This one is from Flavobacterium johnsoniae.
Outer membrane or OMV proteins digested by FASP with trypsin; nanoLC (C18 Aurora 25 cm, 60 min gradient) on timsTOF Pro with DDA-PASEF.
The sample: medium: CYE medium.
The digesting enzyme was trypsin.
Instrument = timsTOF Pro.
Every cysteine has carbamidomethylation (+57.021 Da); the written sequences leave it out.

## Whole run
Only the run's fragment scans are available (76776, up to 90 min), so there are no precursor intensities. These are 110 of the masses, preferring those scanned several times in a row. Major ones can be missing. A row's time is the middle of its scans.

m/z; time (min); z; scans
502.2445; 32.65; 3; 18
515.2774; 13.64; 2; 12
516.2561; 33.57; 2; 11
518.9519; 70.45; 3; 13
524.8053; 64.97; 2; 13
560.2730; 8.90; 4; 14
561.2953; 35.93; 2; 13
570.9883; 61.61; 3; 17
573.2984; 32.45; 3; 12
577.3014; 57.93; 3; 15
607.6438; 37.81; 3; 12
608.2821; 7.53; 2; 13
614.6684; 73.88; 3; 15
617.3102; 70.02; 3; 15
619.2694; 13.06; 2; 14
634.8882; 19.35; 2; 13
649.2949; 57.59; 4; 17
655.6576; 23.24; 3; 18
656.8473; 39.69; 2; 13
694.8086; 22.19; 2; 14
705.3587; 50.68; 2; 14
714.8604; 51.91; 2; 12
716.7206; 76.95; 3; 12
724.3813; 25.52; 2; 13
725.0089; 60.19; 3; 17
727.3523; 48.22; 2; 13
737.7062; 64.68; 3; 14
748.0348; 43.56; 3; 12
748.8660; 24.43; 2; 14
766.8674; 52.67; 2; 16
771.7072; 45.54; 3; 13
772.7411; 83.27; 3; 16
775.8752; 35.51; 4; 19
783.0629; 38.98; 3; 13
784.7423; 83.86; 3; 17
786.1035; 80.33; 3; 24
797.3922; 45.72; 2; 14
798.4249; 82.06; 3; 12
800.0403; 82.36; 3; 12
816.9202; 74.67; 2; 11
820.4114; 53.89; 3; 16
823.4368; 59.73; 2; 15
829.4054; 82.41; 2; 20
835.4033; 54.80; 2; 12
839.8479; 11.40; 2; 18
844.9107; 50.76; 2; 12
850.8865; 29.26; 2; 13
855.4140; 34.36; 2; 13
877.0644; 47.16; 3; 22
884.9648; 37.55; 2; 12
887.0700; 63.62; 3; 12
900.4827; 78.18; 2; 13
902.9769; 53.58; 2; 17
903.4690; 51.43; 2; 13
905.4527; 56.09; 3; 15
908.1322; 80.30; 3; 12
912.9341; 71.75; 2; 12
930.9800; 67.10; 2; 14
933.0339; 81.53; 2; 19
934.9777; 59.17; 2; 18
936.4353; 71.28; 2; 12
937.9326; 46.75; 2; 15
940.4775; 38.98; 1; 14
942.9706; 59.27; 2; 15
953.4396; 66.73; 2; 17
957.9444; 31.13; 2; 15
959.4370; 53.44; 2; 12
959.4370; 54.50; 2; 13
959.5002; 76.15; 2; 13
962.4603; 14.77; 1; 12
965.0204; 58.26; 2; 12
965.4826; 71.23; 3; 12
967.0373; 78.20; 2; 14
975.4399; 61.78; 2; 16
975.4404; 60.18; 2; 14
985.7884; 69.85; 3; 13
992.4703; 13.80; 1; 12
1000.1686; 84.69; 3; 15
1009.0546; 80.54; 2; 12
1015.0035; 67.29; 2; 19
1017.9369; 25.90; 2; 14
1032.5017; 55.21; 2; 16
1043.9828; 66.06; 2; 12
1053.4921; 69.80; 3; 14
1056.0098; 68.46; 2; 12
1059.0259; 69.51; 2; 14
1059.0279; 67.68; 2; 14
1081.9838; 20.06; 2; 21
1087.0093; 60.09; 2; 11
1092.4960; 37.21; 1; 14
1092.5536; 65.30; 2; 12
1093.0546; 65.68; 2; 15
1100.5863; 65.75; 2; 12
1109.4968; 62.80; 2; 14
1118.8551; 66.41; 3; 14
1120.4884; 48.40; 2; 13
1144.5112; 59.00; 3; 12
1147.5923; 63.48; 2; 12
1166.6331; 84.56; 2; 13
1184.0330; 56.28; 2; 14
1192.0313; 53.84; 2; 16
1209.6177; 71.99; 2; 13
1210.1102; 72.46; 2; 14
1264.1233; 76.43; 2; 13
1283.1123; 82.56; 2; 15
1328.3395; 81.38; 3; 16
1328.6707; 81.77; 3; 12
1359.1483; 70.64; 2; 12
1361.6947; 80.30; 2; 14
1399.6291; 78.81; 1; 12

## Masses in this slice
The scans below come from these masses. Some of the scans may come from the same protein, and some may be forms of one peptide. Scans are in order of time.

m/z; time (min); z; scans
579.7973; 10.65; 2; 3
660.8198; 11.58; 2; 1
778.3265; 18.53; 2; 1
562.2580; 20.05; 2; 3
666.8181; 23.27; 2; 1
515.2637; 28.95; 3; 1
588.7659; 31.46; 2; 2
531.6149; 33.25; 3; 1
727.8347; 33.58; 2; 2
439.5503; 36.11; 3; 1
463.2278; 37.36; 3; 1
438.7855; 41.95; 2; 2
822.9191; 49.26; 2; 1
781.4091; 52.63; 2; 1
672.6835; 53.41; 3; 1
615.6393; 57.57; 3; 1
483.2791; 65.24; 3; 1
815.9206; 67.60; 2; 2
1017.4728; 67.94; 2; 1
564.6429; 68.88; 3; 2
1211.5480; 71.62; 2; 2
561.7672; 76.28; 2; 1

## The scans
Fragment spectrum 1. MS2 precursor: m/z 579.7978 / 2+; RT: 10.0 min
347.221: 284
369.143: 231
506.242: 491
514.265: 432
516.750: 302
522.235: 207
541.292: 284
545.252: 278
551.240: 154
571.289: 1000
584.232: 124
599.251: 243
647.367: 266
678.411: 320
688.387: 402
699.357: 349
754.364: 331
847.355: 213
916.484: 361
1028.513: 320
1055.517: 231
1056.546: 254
Putative peptide: NQNNQVNSLK (90%)
Ion assignments: 688.387 [y6], 916.484 [y8], 599.251 [b5], 514.265 [y9-NH3++], 571.289 [precursor-NH3++]

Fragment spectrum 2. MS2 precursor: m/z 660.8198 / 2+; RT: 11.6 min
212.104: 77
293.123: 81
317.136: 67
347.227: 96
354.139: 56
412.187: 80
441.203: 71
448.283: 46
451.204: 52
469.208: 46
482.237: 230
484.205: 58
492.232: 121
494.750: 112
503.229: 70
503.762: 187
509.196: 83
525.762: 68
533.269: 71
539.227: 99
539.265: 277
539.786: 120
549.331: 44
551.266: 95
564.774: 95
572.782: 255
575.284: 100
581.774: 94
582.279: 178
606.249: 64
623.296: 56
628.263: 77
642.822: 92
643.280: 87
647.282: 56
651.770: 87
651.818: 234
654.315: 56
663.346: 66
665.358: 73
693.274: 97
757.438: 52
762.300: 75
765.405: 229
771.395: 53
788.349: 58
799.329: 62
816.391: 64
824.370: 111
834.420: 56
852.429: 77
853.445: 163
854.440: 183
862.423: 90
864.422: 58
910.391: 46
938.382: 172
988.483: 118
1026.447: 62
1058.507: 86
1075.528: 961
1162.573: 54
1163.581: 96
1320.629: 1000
Putative peptide: unassigned

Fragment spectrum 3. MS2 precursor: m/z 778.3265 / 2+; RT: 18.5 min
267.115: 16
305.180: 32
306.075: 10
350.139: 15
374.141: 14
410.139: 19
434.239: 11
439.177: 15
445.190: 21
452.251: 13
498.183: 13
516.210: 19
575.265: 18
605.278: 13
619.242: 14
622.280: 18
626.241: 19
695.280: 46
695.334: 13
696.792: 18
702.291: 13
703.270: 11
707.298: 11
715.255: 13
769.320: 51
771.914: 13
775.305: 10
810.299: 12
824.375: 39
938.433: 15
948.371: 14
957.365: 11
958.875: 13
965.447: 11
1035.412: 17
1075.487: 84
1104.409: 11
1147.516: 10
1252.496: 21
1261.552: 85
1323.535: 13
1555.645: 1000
Putative peptide: YMDAHNENEFASK (99%)
Ion assignments: 305.180 [y3], 452.251 [y4], 695.334 [y6], 824.375 [y7], 938.433 [y8], 1075.487 [y9], 1261.552 [y11], 696.792 [y12++], 410.139 [b3], 1104.409 [b9], 626.241 [b10++], 434.239 [y4-H2O], 622.280 [y11-H2O++], 715.255 [b6-NH3], 957.365 [b8-H2O], 267.115 [a2], 769.320 [precursor-H2O++], 1555.645 [precursor]

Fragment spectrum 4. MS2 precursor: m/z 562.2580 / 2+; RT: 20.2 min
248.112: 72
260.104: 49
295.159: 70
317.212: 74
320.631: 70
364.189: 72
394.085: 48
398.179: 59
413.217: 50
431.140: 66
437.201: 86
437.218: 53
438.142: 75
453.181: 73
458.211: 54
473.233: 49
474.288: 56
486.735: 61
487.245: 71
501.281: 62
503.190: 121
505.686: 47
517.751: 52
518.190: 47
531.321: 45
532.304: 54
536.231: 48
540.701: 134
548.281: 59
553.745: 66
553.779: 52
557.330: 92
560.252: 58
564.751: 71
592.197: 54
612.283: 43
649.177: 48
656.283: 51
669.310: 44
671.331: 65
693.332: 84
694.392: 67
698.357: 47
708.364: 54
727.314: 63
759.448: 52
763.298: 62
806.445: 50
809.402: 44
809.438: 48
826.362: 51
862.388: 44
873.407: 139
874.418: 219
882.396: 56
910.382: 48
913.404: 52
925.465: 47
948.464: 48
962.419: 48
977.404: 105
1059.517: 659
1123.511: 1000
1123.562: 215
Putative peptide: SYDHM[Oxidation]LVDK (90%)
Ion assignments: 474.288 [y4], 873.407 [y7], 437.218 [y7++], 503.190 [b4], 763.298 [b6], 862.388 [b7], 977.404 [b8], 557.330 [y5-CH4SO], 694.392 [y6-CH4SO], 913.404 [b8-CH4SO], 553.745 [precursor-NH3++], 1123.511 [precursor]

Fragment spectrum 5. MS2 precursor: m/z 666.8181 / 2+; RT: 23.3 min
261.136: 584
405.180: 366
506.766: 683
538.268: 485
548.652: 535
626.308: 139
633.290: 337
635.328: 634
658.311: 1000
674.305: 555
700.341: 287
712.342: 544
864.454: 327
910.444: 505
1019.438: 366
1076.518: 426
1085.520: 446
Putative peptide: EQFEVM[Oxidation]SYKR (90%)
Ion assignments: 700.341 [y5], 538.268 [y8++], 405.180 [b3], 633.290 [b5], 864.454 [y7-CH4SO], 910.444 [y7-H2O], 658.311 [precursor-NH3++]

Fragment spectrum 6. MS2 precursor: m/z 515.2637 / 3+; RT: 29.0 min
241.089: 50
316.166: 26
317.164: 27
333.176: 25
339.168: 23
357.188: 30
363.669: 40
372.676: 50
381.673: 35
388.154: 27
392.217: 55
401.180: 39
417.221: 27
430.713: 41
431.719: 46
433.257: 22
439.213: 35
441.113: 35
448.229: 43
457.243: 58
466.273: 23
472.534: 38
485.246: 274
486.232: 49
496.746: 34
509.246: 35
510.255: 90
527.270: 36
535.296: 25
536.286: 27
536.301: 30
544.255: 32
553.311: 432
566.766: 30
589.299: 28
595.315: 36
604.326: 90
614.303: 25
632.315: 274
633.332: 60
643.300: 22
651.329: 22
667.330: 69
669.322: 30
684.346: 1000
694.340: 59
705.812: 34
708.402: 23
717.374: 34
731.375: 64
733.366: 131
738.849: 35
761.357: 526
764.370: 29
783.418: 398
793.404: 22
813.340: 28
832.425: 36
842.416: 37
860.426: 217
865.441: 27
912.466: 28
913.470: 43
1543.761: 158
Putative peptide: AREQFEVMSYKR (99%)
Ion assignments: 466.273 [y3], 553.311 [y4], 684.346 [y5], 783.418 [y6], 392.217 [y6++], 912.466 [y7], 357.188 [b3], 485.246 [b4], 632.315 [b5], 761.357 [b6], 860.426 [b7], 430.713 [b7++], 535.296 [y4-H2O], 536.286 [y4-NH3], 667.330 [y5-NH3], 614.303 [b5-H2O], 842.416 [b7-H2O], 733.366 [a6], 832.425 [a7], 1543.761 [precursor]

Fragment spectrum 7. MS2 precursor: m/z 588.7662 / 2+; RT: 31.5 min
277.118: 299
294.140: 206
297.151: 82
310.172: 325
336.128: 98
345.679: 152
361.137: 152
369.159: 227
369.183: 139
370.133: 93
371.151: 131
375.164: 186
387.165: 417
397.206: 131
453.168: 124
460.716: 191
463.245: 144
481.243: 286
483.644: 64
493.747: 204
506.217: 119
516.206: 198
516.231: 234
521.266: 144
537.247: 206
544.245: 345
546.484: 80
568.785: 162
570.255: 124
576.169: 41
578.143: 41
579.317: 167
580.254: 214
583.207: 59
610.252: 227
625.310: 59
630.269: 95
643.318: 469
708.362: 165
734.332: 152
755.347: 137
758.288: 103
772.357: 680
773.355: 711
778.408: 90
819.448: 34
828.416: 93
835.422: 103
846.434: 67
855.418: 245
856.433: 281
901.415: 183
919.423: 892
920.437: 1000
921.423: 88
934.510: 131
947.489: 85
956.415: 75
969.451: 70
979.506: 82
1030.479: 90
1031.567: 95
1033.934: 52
Putative peptide: EQFEVM[Oxidation]SYK (99%)
Ion assignments: 310.172 [y2], 397.206 [y3], 544.245 [y4], 643.318 [y5], 772.357 [y6], 919.423 [y7], 579.317 [y5-CH4SO], 625.310 [y5-H2O], 708.362 [y6-CH4SO], 901.415 [y7-H2O], 387.165 [b3-H2O], 516.206 [b4-H2O], 580.254 [precursor-NH3++]

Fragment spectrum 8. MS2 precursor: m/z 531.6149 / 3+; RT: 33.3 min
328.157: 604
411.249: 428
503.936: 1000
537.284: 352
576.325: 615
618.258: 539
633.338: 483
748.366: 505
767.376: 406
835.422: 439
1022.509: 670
Putative peptide: NNVNINVNNSVHVR (60%) or none of these (40%)
Ion assignments: 411.249 [y3], 576.325 [y10++], 633.338 [y11++], 328.157 [b3], 537.284 [b5-H2O]

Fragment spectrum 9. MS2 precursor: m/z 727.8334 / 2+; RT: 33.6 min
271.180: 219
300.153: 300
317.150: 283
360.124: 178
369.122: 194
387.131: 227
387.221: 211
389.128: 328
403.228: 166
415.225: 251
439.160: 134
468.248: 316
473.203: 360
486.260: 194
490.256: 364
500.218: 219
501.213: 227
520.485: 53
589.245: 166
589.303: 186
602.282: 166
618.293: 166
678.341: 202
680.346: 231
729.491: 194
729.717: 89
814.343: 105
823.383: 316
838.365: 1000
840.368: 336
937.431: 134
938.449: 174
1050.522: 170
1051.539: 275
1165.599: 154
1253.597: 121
Putative peptide: AMSDLVCTSSNAAK (90%)
Ion assignments: 403.228 [y4], 490.256 [y5], 678.341 [y7], 838.365 [y8], 937.431 [y9], 1050.522 [y10], 618.293 [y12-NH3++], 387.131 [b4-H2O], 500.218 [b5-H2O]

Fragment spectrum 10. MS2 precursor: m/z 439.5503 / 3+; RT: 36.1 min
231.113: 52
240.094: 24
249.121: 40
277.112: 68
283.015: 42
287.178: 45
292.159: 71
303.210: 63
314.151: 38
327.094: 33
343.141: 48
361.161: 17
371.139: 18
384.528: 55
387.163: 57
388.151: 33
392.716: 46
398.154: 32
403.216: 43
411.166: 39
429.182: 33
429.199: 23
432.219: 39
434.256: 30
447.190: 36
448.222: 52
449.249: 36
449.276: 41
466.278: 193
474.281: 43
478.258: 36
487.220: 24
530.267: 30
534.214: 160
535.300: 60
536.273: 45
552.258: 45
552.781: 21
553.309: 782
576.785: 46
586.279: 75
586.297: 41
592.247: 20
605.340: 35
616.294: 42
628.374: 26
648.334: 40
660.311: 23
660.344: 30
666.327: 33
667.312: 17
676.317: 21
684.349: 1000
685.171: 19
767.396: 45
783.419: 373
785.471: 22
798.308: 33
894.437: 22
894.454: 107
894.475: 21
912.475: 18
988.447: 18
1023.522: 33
Against scan 6, the neutral mass is about 227.14 Da lighter. The peaks in common include that scan's y3, y4, y5 and y6. Moved by the same mass: that scan's b6 to 534.214 (b4 here).
Putative peptide: EQFEVMSYKR (99%)
Ion assignments: 303.210 [y2], 466.278 [y3], 553.309 [y4], 684.349 [y5], 783.419 [y6], 530.267 [y8++], 534.214 [b4], 449.249 [y3-NH3], 535.300 [y4-H2O], 667.312 [y5-NH3], 894.454 [y7-H2O], 448.222 [y7-NH3++], 240.094 [b2-H2O], 387.163 [b3-H2O], 388.151 [b3-NH3], 447.190 [internal EVMS]

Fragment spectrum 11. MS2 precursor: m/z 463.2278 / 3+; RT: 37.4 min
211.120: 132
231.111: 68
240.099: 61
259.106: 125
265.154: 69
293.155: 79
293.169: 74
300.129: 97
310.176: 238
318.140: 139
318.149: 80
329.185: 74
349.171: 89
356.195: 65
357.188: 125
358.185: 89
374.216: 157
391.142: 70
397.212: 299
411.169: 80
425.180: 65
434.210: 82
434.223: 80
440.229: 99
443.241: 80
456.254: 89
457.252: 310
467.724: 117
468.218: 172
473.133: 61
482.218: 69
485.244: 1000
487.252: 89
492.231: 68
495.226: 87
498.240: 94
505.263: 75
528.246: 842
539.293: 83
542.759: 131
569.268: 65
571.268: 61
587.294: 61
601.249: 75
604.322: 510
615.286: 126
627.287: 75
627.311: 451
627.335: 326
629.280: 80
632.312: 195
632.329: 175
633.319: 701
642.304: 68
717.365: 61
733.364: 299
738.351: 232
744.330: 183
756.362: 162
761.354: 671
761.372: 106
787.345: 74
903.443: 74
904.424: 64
Against scan 6, this peptide measures about 156.11 Da lighter. Shared peaks include that scan's b3, b4, b5 and b6. Moved by the same mass: that scan's y4 to 397.212 (y3 here), y5 to 528.246 (y4 here), y6 to 627.311 (y5 here), y7 to 756.362 (y6 here).
Putative peptide: AREQFEVMSYK (99%)
Ion assignments: 310.176 [y2], 397.212 [y3], 528.246 [y4], 627.311 [y5], 756.362 [y6], 903.443 [y7], 357.188 [b3], 485.244 [b4], 632.312 [b5], 761.354 [b6], 293.155 [y2-NH3], 738.351 [y6-H2O], 211.120 [b2-NH3], 468.218 [b4-NH3], 615.286 [b5-NH3], 744.330 [b6-NH3], 457.252 [a4], 604.322 [a5], 733.364 [a6], 318.149 [internal VMS]

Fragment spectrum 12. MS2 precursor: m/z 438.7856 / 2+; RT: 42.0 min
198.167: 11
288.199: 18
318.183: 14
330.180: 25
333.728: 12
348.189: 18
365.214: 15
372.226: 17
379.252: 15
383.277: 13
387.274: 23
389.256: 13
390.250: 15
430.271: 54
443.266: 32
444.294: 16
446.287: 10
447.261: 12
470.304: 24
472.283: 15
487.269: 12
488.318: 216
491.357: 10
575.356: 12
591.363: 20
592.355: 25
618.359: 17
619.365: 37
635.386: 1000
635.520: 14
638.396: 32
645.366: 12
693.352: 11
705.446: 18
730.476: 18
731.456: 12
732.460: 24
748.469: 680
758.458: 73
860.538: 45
Putative peptide: KLFTVLR (99%)
Ion assignments: 288.199 [y2], 387.274 [y3], 488.318 [y4], 635.386 [y5], 748.469 [y6], 389.256 [b3], 470.304 [y4-H2O], 618.359 [y5-NH3], 731.456 [y6-NH3], 372.226 [b3-NH3], 472.283 [b4-H2O], 430.271 [precursor-NH3++], 330.180 [internal FTV-H2O], 348.189 [internal FTV]

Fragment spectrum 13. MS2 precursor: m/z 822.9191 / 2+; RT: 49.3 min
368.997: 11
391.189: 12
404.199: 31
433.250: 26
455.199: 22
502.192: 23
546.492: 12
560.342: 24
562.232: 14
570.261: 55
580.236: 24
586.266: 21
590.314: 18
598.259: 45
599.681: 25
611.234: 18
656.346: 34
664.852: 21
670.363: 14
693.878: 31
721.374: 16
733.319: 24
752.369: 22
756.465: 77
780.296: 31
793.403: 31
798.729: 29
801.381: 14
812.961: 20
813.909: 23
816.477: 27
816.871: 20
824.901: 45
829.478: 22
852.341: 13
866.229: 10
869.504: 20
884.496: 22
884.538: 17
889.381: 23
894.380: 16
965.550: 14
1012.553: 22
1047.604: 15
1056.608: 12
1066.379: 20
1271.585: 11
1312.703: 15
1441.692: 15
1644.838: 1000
Putative peptide: FGETYYQPVKIDGK (90%)
Ion assignments: 560.342 [y5], 756.465 [y7], 1047.604 [y9], 656.346 [y11++], 598.259 [b5], 889.381 [b7], 1441.692 [b12], 580.236 [b5-H2O], 570.261 [a5], 813.909 [precursor-H2O++], 1644.838 [precursor]

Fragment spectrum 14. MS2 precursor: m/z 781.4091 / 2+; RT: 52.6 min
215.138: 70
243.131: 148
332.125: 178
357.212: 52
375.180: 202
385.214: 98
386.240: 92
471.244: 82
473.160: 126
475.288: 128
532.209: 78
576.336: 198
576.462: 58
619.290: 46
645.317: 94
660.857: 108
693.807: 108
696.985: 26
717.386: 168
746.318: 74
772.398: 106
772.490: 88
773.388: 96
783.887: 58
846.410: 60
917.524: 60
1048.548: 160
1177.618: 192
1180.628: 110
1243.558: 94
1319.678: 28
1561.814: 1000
Putative peptide: EIAAEMELVTAEKK (90%)
Ion assignments: 475.288 [y4], 576.336 [y5], 917.524 [y8], 1177.618 [y10], 1319.678 [y12], 243.131 [b2], 385.214 [b4], 386.240 [y3-H2O], 215.138 [a2], 357.212 [a4], 772.398 [precursor-H2O++], 1561.814 [precursor]

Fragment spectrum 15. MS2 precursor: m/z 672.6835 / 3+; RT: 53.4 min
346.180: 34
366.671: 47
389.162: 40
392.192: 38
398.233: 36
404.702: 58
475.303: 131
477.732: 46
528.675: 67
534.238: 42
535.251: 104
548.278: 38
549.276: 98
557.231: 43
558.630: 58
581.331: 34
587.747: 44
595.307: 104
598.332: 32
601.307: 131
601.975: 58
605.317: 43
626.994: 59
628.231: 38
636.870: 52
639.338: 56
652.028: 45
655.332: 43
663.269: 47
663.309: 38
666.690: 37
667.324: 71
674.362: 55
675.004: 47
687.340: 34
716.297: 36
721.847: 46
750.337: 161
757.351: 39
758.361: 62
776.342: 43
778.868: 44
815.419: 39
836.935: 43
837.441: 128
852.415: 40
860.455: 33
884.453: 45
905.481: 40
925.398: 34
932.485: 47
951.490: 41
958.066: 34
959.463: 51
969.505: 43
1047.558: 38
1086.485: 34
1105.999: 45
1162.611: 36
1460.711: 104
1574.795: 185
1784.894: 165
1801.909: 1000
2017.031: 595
Putative peptide: TIEVIDHYIVENDKTAR (90%)
Ion assignments: 475.303 [y4], 932.485 [y8], 1460.711 [y12], 836.935 [y14++], 1801.909 [y15], 601.307 [y15+++], 687.340 [y6-NH3], 721.847 [y12-H2O++], 1784.894 [y15-NH3], 666.690 [precursor-H2O+++]

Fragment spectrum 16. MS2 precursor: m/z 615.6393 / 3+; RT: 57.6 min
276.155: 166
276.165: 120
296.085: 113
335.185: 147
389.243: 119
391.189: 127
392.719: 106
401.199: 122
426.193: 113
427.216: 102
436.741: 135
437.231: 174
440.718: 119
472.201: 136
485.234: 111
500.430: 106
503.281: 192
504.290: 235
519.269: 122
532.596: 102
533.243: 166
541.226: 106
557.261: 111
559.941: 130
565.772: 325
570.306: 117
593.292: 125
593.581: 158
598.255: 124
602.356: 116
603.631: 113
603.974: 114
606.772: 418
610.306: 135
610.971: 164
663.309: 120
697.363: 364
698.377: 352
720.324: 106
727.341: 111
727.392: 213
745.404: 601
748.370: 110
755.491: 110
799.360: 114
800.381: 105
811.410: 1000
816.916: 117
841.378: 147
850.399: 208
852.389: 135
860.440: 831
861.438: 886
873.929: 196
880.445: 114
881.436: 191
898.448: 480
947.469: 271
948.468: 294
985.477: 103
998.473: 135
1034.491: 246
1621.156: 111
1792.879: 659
Putative peptide: VDVHFVNSSDELNIEK (99%)
Ion assignments: 276.155 [y2], 389.243 [y3], 503.281 [y4], 745.404 [y6], 860.440 [y7], 947.469 [y8], 1034.491 [y9], 697.363 [b6], 811.410 [b7], 898.448 [b8], 985.477 [b9], 727.392 [y6-H2O], 565.772 [y10-H2O++], 880.445 [b8-H2O], 440.718 [b8-H2O++], 606.772 [b11-NH3++], 663.309 [b12-NH3++], 720.324 [b13-NH3++], 841.378 [b15-NH3++], 472.201 [internal DELN], 861.438 [y7 isotope], 948.468 [y8 isotope]

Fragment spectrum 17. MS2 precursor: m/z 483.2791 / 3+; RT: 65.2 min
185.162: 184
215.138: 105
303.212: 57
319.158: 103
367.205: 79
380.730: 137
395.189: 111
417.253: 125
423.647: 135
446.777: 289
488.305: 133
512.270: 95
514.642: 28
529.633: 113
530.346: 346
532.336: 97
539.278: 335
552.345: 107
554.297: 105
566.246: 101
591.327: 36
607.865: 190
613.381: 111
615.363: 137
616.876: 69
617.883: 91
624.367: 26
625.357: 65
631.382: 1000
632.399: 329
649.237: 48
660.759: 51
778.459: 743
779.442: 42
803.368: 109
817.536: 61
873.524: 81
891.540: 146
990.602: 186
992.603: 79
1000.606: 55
Putative peptide: QSELVLFTLNKR (99%)
Ion assignments: 303.212 [y2], 417.253 [y3], 530.346 [y4], 631.382 [y5], 778.459 [y6], 891.540 [y7], 990.602 [y8], 552.345 [y9++], 616.876 [y10++], 613.381 [y5-H2O], 380.730 [y6-H2O++], 873.524 [y7-H2O], 607.865 [y10-H2O++], 539.278 [b5-H2O], 215.138 [internal TL]

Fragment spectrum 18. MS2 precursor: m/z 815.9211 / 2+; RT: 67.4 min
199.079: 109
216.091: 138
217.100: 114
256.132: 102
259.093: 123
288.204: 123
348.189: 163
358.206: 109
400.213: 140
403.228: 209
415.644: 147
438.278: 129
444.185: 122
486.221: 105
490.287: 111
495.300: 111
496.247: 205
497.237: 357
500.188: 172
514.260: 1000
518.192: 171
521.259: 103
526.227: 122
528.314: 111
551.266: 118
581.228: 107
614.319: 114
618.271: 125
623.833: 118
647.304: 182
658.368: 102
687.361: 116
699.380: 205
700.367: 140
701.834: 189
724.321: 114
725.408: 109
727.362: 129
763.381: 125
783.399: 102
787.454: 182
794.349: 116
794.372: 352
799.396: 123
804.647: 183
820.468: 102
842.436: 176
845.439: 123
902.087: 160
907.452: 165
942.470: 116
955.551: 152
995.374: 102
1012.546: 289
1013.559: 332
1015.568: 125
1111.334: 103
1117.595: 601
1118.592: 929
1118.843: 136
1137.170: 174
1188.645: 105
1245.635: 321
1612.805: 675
Putative peptide: NTGLQPLIFGGEQEK (90%)
Ion assignments: 647.304 [y6], 794.372 [y7], 907.452 [y8], 1117.595 [y10], 1245.635 [y11], 514.260 [b5], 614.319 [y11-H2O++], 699.380 [y13-H2O++], 496.247 [b5-H2O], 497.237 [b5-NH3], 820.468 [b8-NH3]

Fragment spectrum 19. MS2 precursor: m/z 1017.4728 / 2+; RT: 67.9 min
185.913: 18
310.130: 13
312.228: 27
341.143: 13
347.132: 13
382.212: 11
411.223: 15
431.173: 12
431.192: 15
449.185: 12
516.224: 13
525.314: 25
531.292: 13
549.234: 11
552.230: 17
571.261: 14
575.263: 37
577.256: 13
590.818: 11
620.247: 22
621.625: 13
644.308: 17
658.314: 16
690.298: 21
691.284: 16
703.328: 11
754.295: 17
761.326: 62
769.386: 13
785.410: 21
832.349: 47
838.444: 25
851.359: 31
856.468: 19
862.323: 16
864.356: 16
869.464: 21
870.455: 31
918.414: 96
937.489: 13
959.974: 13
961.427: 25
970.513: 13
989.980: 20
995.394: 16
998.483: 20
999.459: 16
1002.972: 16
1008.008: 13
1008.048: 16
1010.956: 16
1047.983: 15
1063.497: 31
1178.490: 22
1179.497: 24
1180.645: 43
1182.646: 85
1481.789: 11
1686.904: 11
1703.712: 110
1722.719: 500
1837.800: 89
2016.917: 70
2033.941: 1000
Putative peptide: VVLPDFNAGCSLADGCNPK (90%)
Ion assignments: 575.263 [y5], 690.298 [y6], 761.326 [y7], 961.427 [y9], 1178.490 [y11], 1722.719 [y16], 918.414 [y17++], 312.228 [b3], 785.410 [b7], 856.468 [b8], 552.230 [y10-H2O++], 838.444 [b8-H2O], 2033.941 [precursor], 1179.497 [y11 isotope]

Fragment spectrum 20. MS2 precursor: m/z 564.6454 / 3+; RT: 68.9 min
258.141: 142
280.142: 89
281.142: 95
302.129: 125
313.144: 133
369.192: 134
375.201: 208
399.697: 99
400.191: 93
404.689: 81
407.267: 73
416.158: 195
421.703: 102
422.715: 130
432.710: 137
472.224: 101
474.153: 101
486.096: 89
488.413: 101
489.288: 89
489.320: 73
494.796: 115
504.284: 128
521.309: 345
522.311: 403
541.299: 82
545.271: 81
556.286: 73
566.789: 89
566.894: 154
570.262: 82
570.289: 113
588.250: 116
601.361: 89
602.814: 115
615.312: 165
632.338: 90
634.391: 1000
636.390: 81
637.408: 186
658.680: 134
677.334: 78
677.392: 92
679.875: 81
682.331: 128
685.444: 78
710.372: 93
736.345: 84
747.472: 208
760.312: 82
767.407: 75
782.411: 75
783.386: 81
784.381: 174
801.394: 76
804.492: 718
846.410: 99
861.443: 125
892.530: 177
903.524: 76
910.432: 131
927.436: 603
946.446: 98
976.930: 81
Putative peptide: AAHYIGSTSGIINFIK (99%)
Ion assignments: 407.267 [y3], 521.309 [y4], 634.391 [y5], 747.472 [y6], 804.492 [y7], 280.142 [b3], 556.286 [b5], 801.394 [b8], 504.284 [y4-NH3], 682.331 [b7-H2O], 783.386 [b8-H2O], 927.436 [b10-H2O], 375.201 [internal INF]

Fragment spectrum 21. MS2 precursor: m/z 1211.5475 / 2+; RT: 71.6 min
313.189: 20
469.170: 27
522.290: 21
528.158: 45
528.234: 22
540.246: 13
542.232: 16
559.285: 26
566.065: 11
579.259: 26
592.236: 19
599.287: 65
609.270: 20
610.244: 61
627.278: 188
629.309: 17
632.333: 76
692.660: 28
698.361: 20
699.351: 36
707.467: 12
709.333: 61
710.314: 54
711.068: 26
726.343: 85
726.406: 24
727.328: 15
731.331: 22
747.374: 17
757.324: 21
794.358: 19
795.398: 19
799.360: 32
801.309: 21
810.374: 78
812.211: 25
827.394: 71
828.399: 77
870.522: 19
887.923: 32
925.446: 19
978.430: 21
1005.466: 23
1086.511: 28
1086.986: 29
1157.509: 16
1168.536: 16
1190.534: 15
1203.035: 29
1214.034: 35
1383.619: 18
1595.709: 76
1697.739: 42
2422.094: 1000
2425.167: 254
Putative peptide: SYYNVVTPDDICAEYGADTLR (90%)
Ion assignments: 632.333 [y6], 795.398 [y7], 1383.619 [y12], 1595.709 [y14], 1086.511 [y19++], 627.278 [b5], 726.343 [b6], 827.394 [b7], 609.270 [b5-H2O], 610.244 [b5-NH3], 810.374 [b7-NH3], 1203.035 [precursor-NH3++], 2422.094 [precursor], 313.189 [internal NVV], 540.246 [internal YYNV]

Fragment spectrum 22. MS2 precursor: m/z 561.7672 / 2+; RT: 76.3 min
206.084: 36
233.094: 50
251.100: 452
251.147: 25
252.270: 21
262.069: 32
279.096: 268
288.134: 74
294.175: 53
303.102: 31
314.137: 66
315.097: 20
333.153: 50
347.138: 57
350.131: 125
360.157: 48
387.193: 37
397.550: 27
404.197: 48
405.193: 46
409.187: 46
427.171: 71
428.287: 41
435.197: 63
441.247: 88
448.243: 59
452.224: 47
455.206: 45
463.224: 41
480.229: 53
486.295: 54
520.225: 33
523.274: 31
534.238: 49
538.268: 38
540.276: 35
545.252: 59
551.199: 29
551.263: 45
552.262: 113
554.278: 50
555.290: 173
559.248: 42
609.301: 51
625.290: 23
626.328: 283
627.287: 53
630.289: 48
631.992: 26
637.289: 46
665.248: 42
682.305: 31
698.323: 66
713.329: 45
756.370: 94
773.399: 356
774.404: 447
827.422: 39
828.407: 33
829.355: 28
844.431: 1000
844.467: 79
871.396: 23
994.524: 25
Putative peptide: DYAFANFFK (99%)
Ion assignments: 441.247 [y3], 555.290 [y4], 626.328 [y5], 773.399 [y6], 844.431 [y7], 279.096 [b2], 350.131 [b3], 829.355 [b7], 538.268 [y4-NH3], 609.301 [y5-NH3], 756.370 [y6-NH3], 665.248 [b6-NH3], 251.100 [a2], 333.153 [internal FAN], 409.187 [internal NFF]

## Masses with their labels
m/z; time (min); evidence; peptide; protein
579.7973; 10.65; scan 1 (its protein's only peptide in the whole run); NQNNQVNSLK; DUF5655 domain-containing protein (A5FBL6) (rests on one peptide)
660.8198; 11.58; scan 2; unknown; -
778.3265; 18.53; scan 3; YMDAHNENEFASK; leuS
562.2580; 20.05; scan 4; SYDHM[Oxidation]LVDK; rpsJ
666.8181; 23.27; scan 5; EQFEVM[Oxidation]SYKR; rpsJ
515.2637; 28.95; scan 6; AREQFEVMSYKR; rpsJ
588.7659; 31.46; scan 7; EQFEVM[Oxidation]SYK; rpsJ
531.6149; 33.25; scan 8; NNVNINVNNSVHVR (uncertain); Uncharacterized protein (A0A1M5PTS3), if the peptide is right
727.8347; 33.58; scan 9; AMSDLVCTSSNAAK; nadA
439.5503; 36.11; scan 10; EQFEVMSYKR; rpsJ
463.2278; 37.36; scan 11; AREQFEVMSYK; rpsJ
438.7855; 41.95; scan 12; KLFTVLR; rpsJ
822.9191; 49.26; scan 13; FGETYYQPVKIDGK; Uncharacterized protein (A0A1M5PTS3)
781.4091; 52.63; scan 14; EIAAEMELVTAEKK; mnmA
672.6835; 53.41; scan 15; TIEVIDHYIVENDKTAR; 16S rRNA (Cytidine1402-2'-O)-methyltransferase (A0A1M5JQZ3)
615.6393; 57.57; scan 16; VDVHFVNSSDELNIEK; leuS
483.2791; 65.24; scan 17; QSELVLFTLNKR; 16S rRNA (Cytidine1402-2'-O)-methyltransferase (A0A1M5JQZ3)
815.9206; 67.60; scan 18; NTGLQPLIFGGEQEK; cysteine desulfurase (A5FGX3)
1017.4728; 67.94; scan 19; VVLPDFNAGCSLADGCNPK; nadA
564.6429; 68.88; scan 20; AAHYIGSTSGIINFIK; nadA
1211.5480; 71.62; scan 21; SYYNVVTPDDICAEYGADTLR; leuS
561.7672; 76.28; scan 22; DYAFANFFK; leuS

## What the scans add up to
- Scans 3, 16, 21 and 22: 4 peptides of Leucine--tRNA ligase (leuS, A5FMG2). These scans cover residues 414-422, 587-599, 685-700 and 733-753 of its 954 residues.
- Scans 4, 5, 6, 7, 10, 11 and 12: 6 peptides of Small ribosomal subunit protein uS10 (rpsJ, A5FMY2). These scans cover residues 11-19, 46-52 and 60-71 of its 101 residues.
- Scans 9, 19 and 20: 3 peptides of Quinolinate synthase (nadA, A5FCK1). These scans cover residues 77-95, 121-134 and 208-223 of its 310 residues.
- Scans 15 and 17: 2 peptides of 16S rRNA (Cytidine1402-2'-O)-methyltransferase (SAMN05444388_102645, A0A1M5JQZ3). These scans cover residues 30-46 and 58-69 of its 237 residues.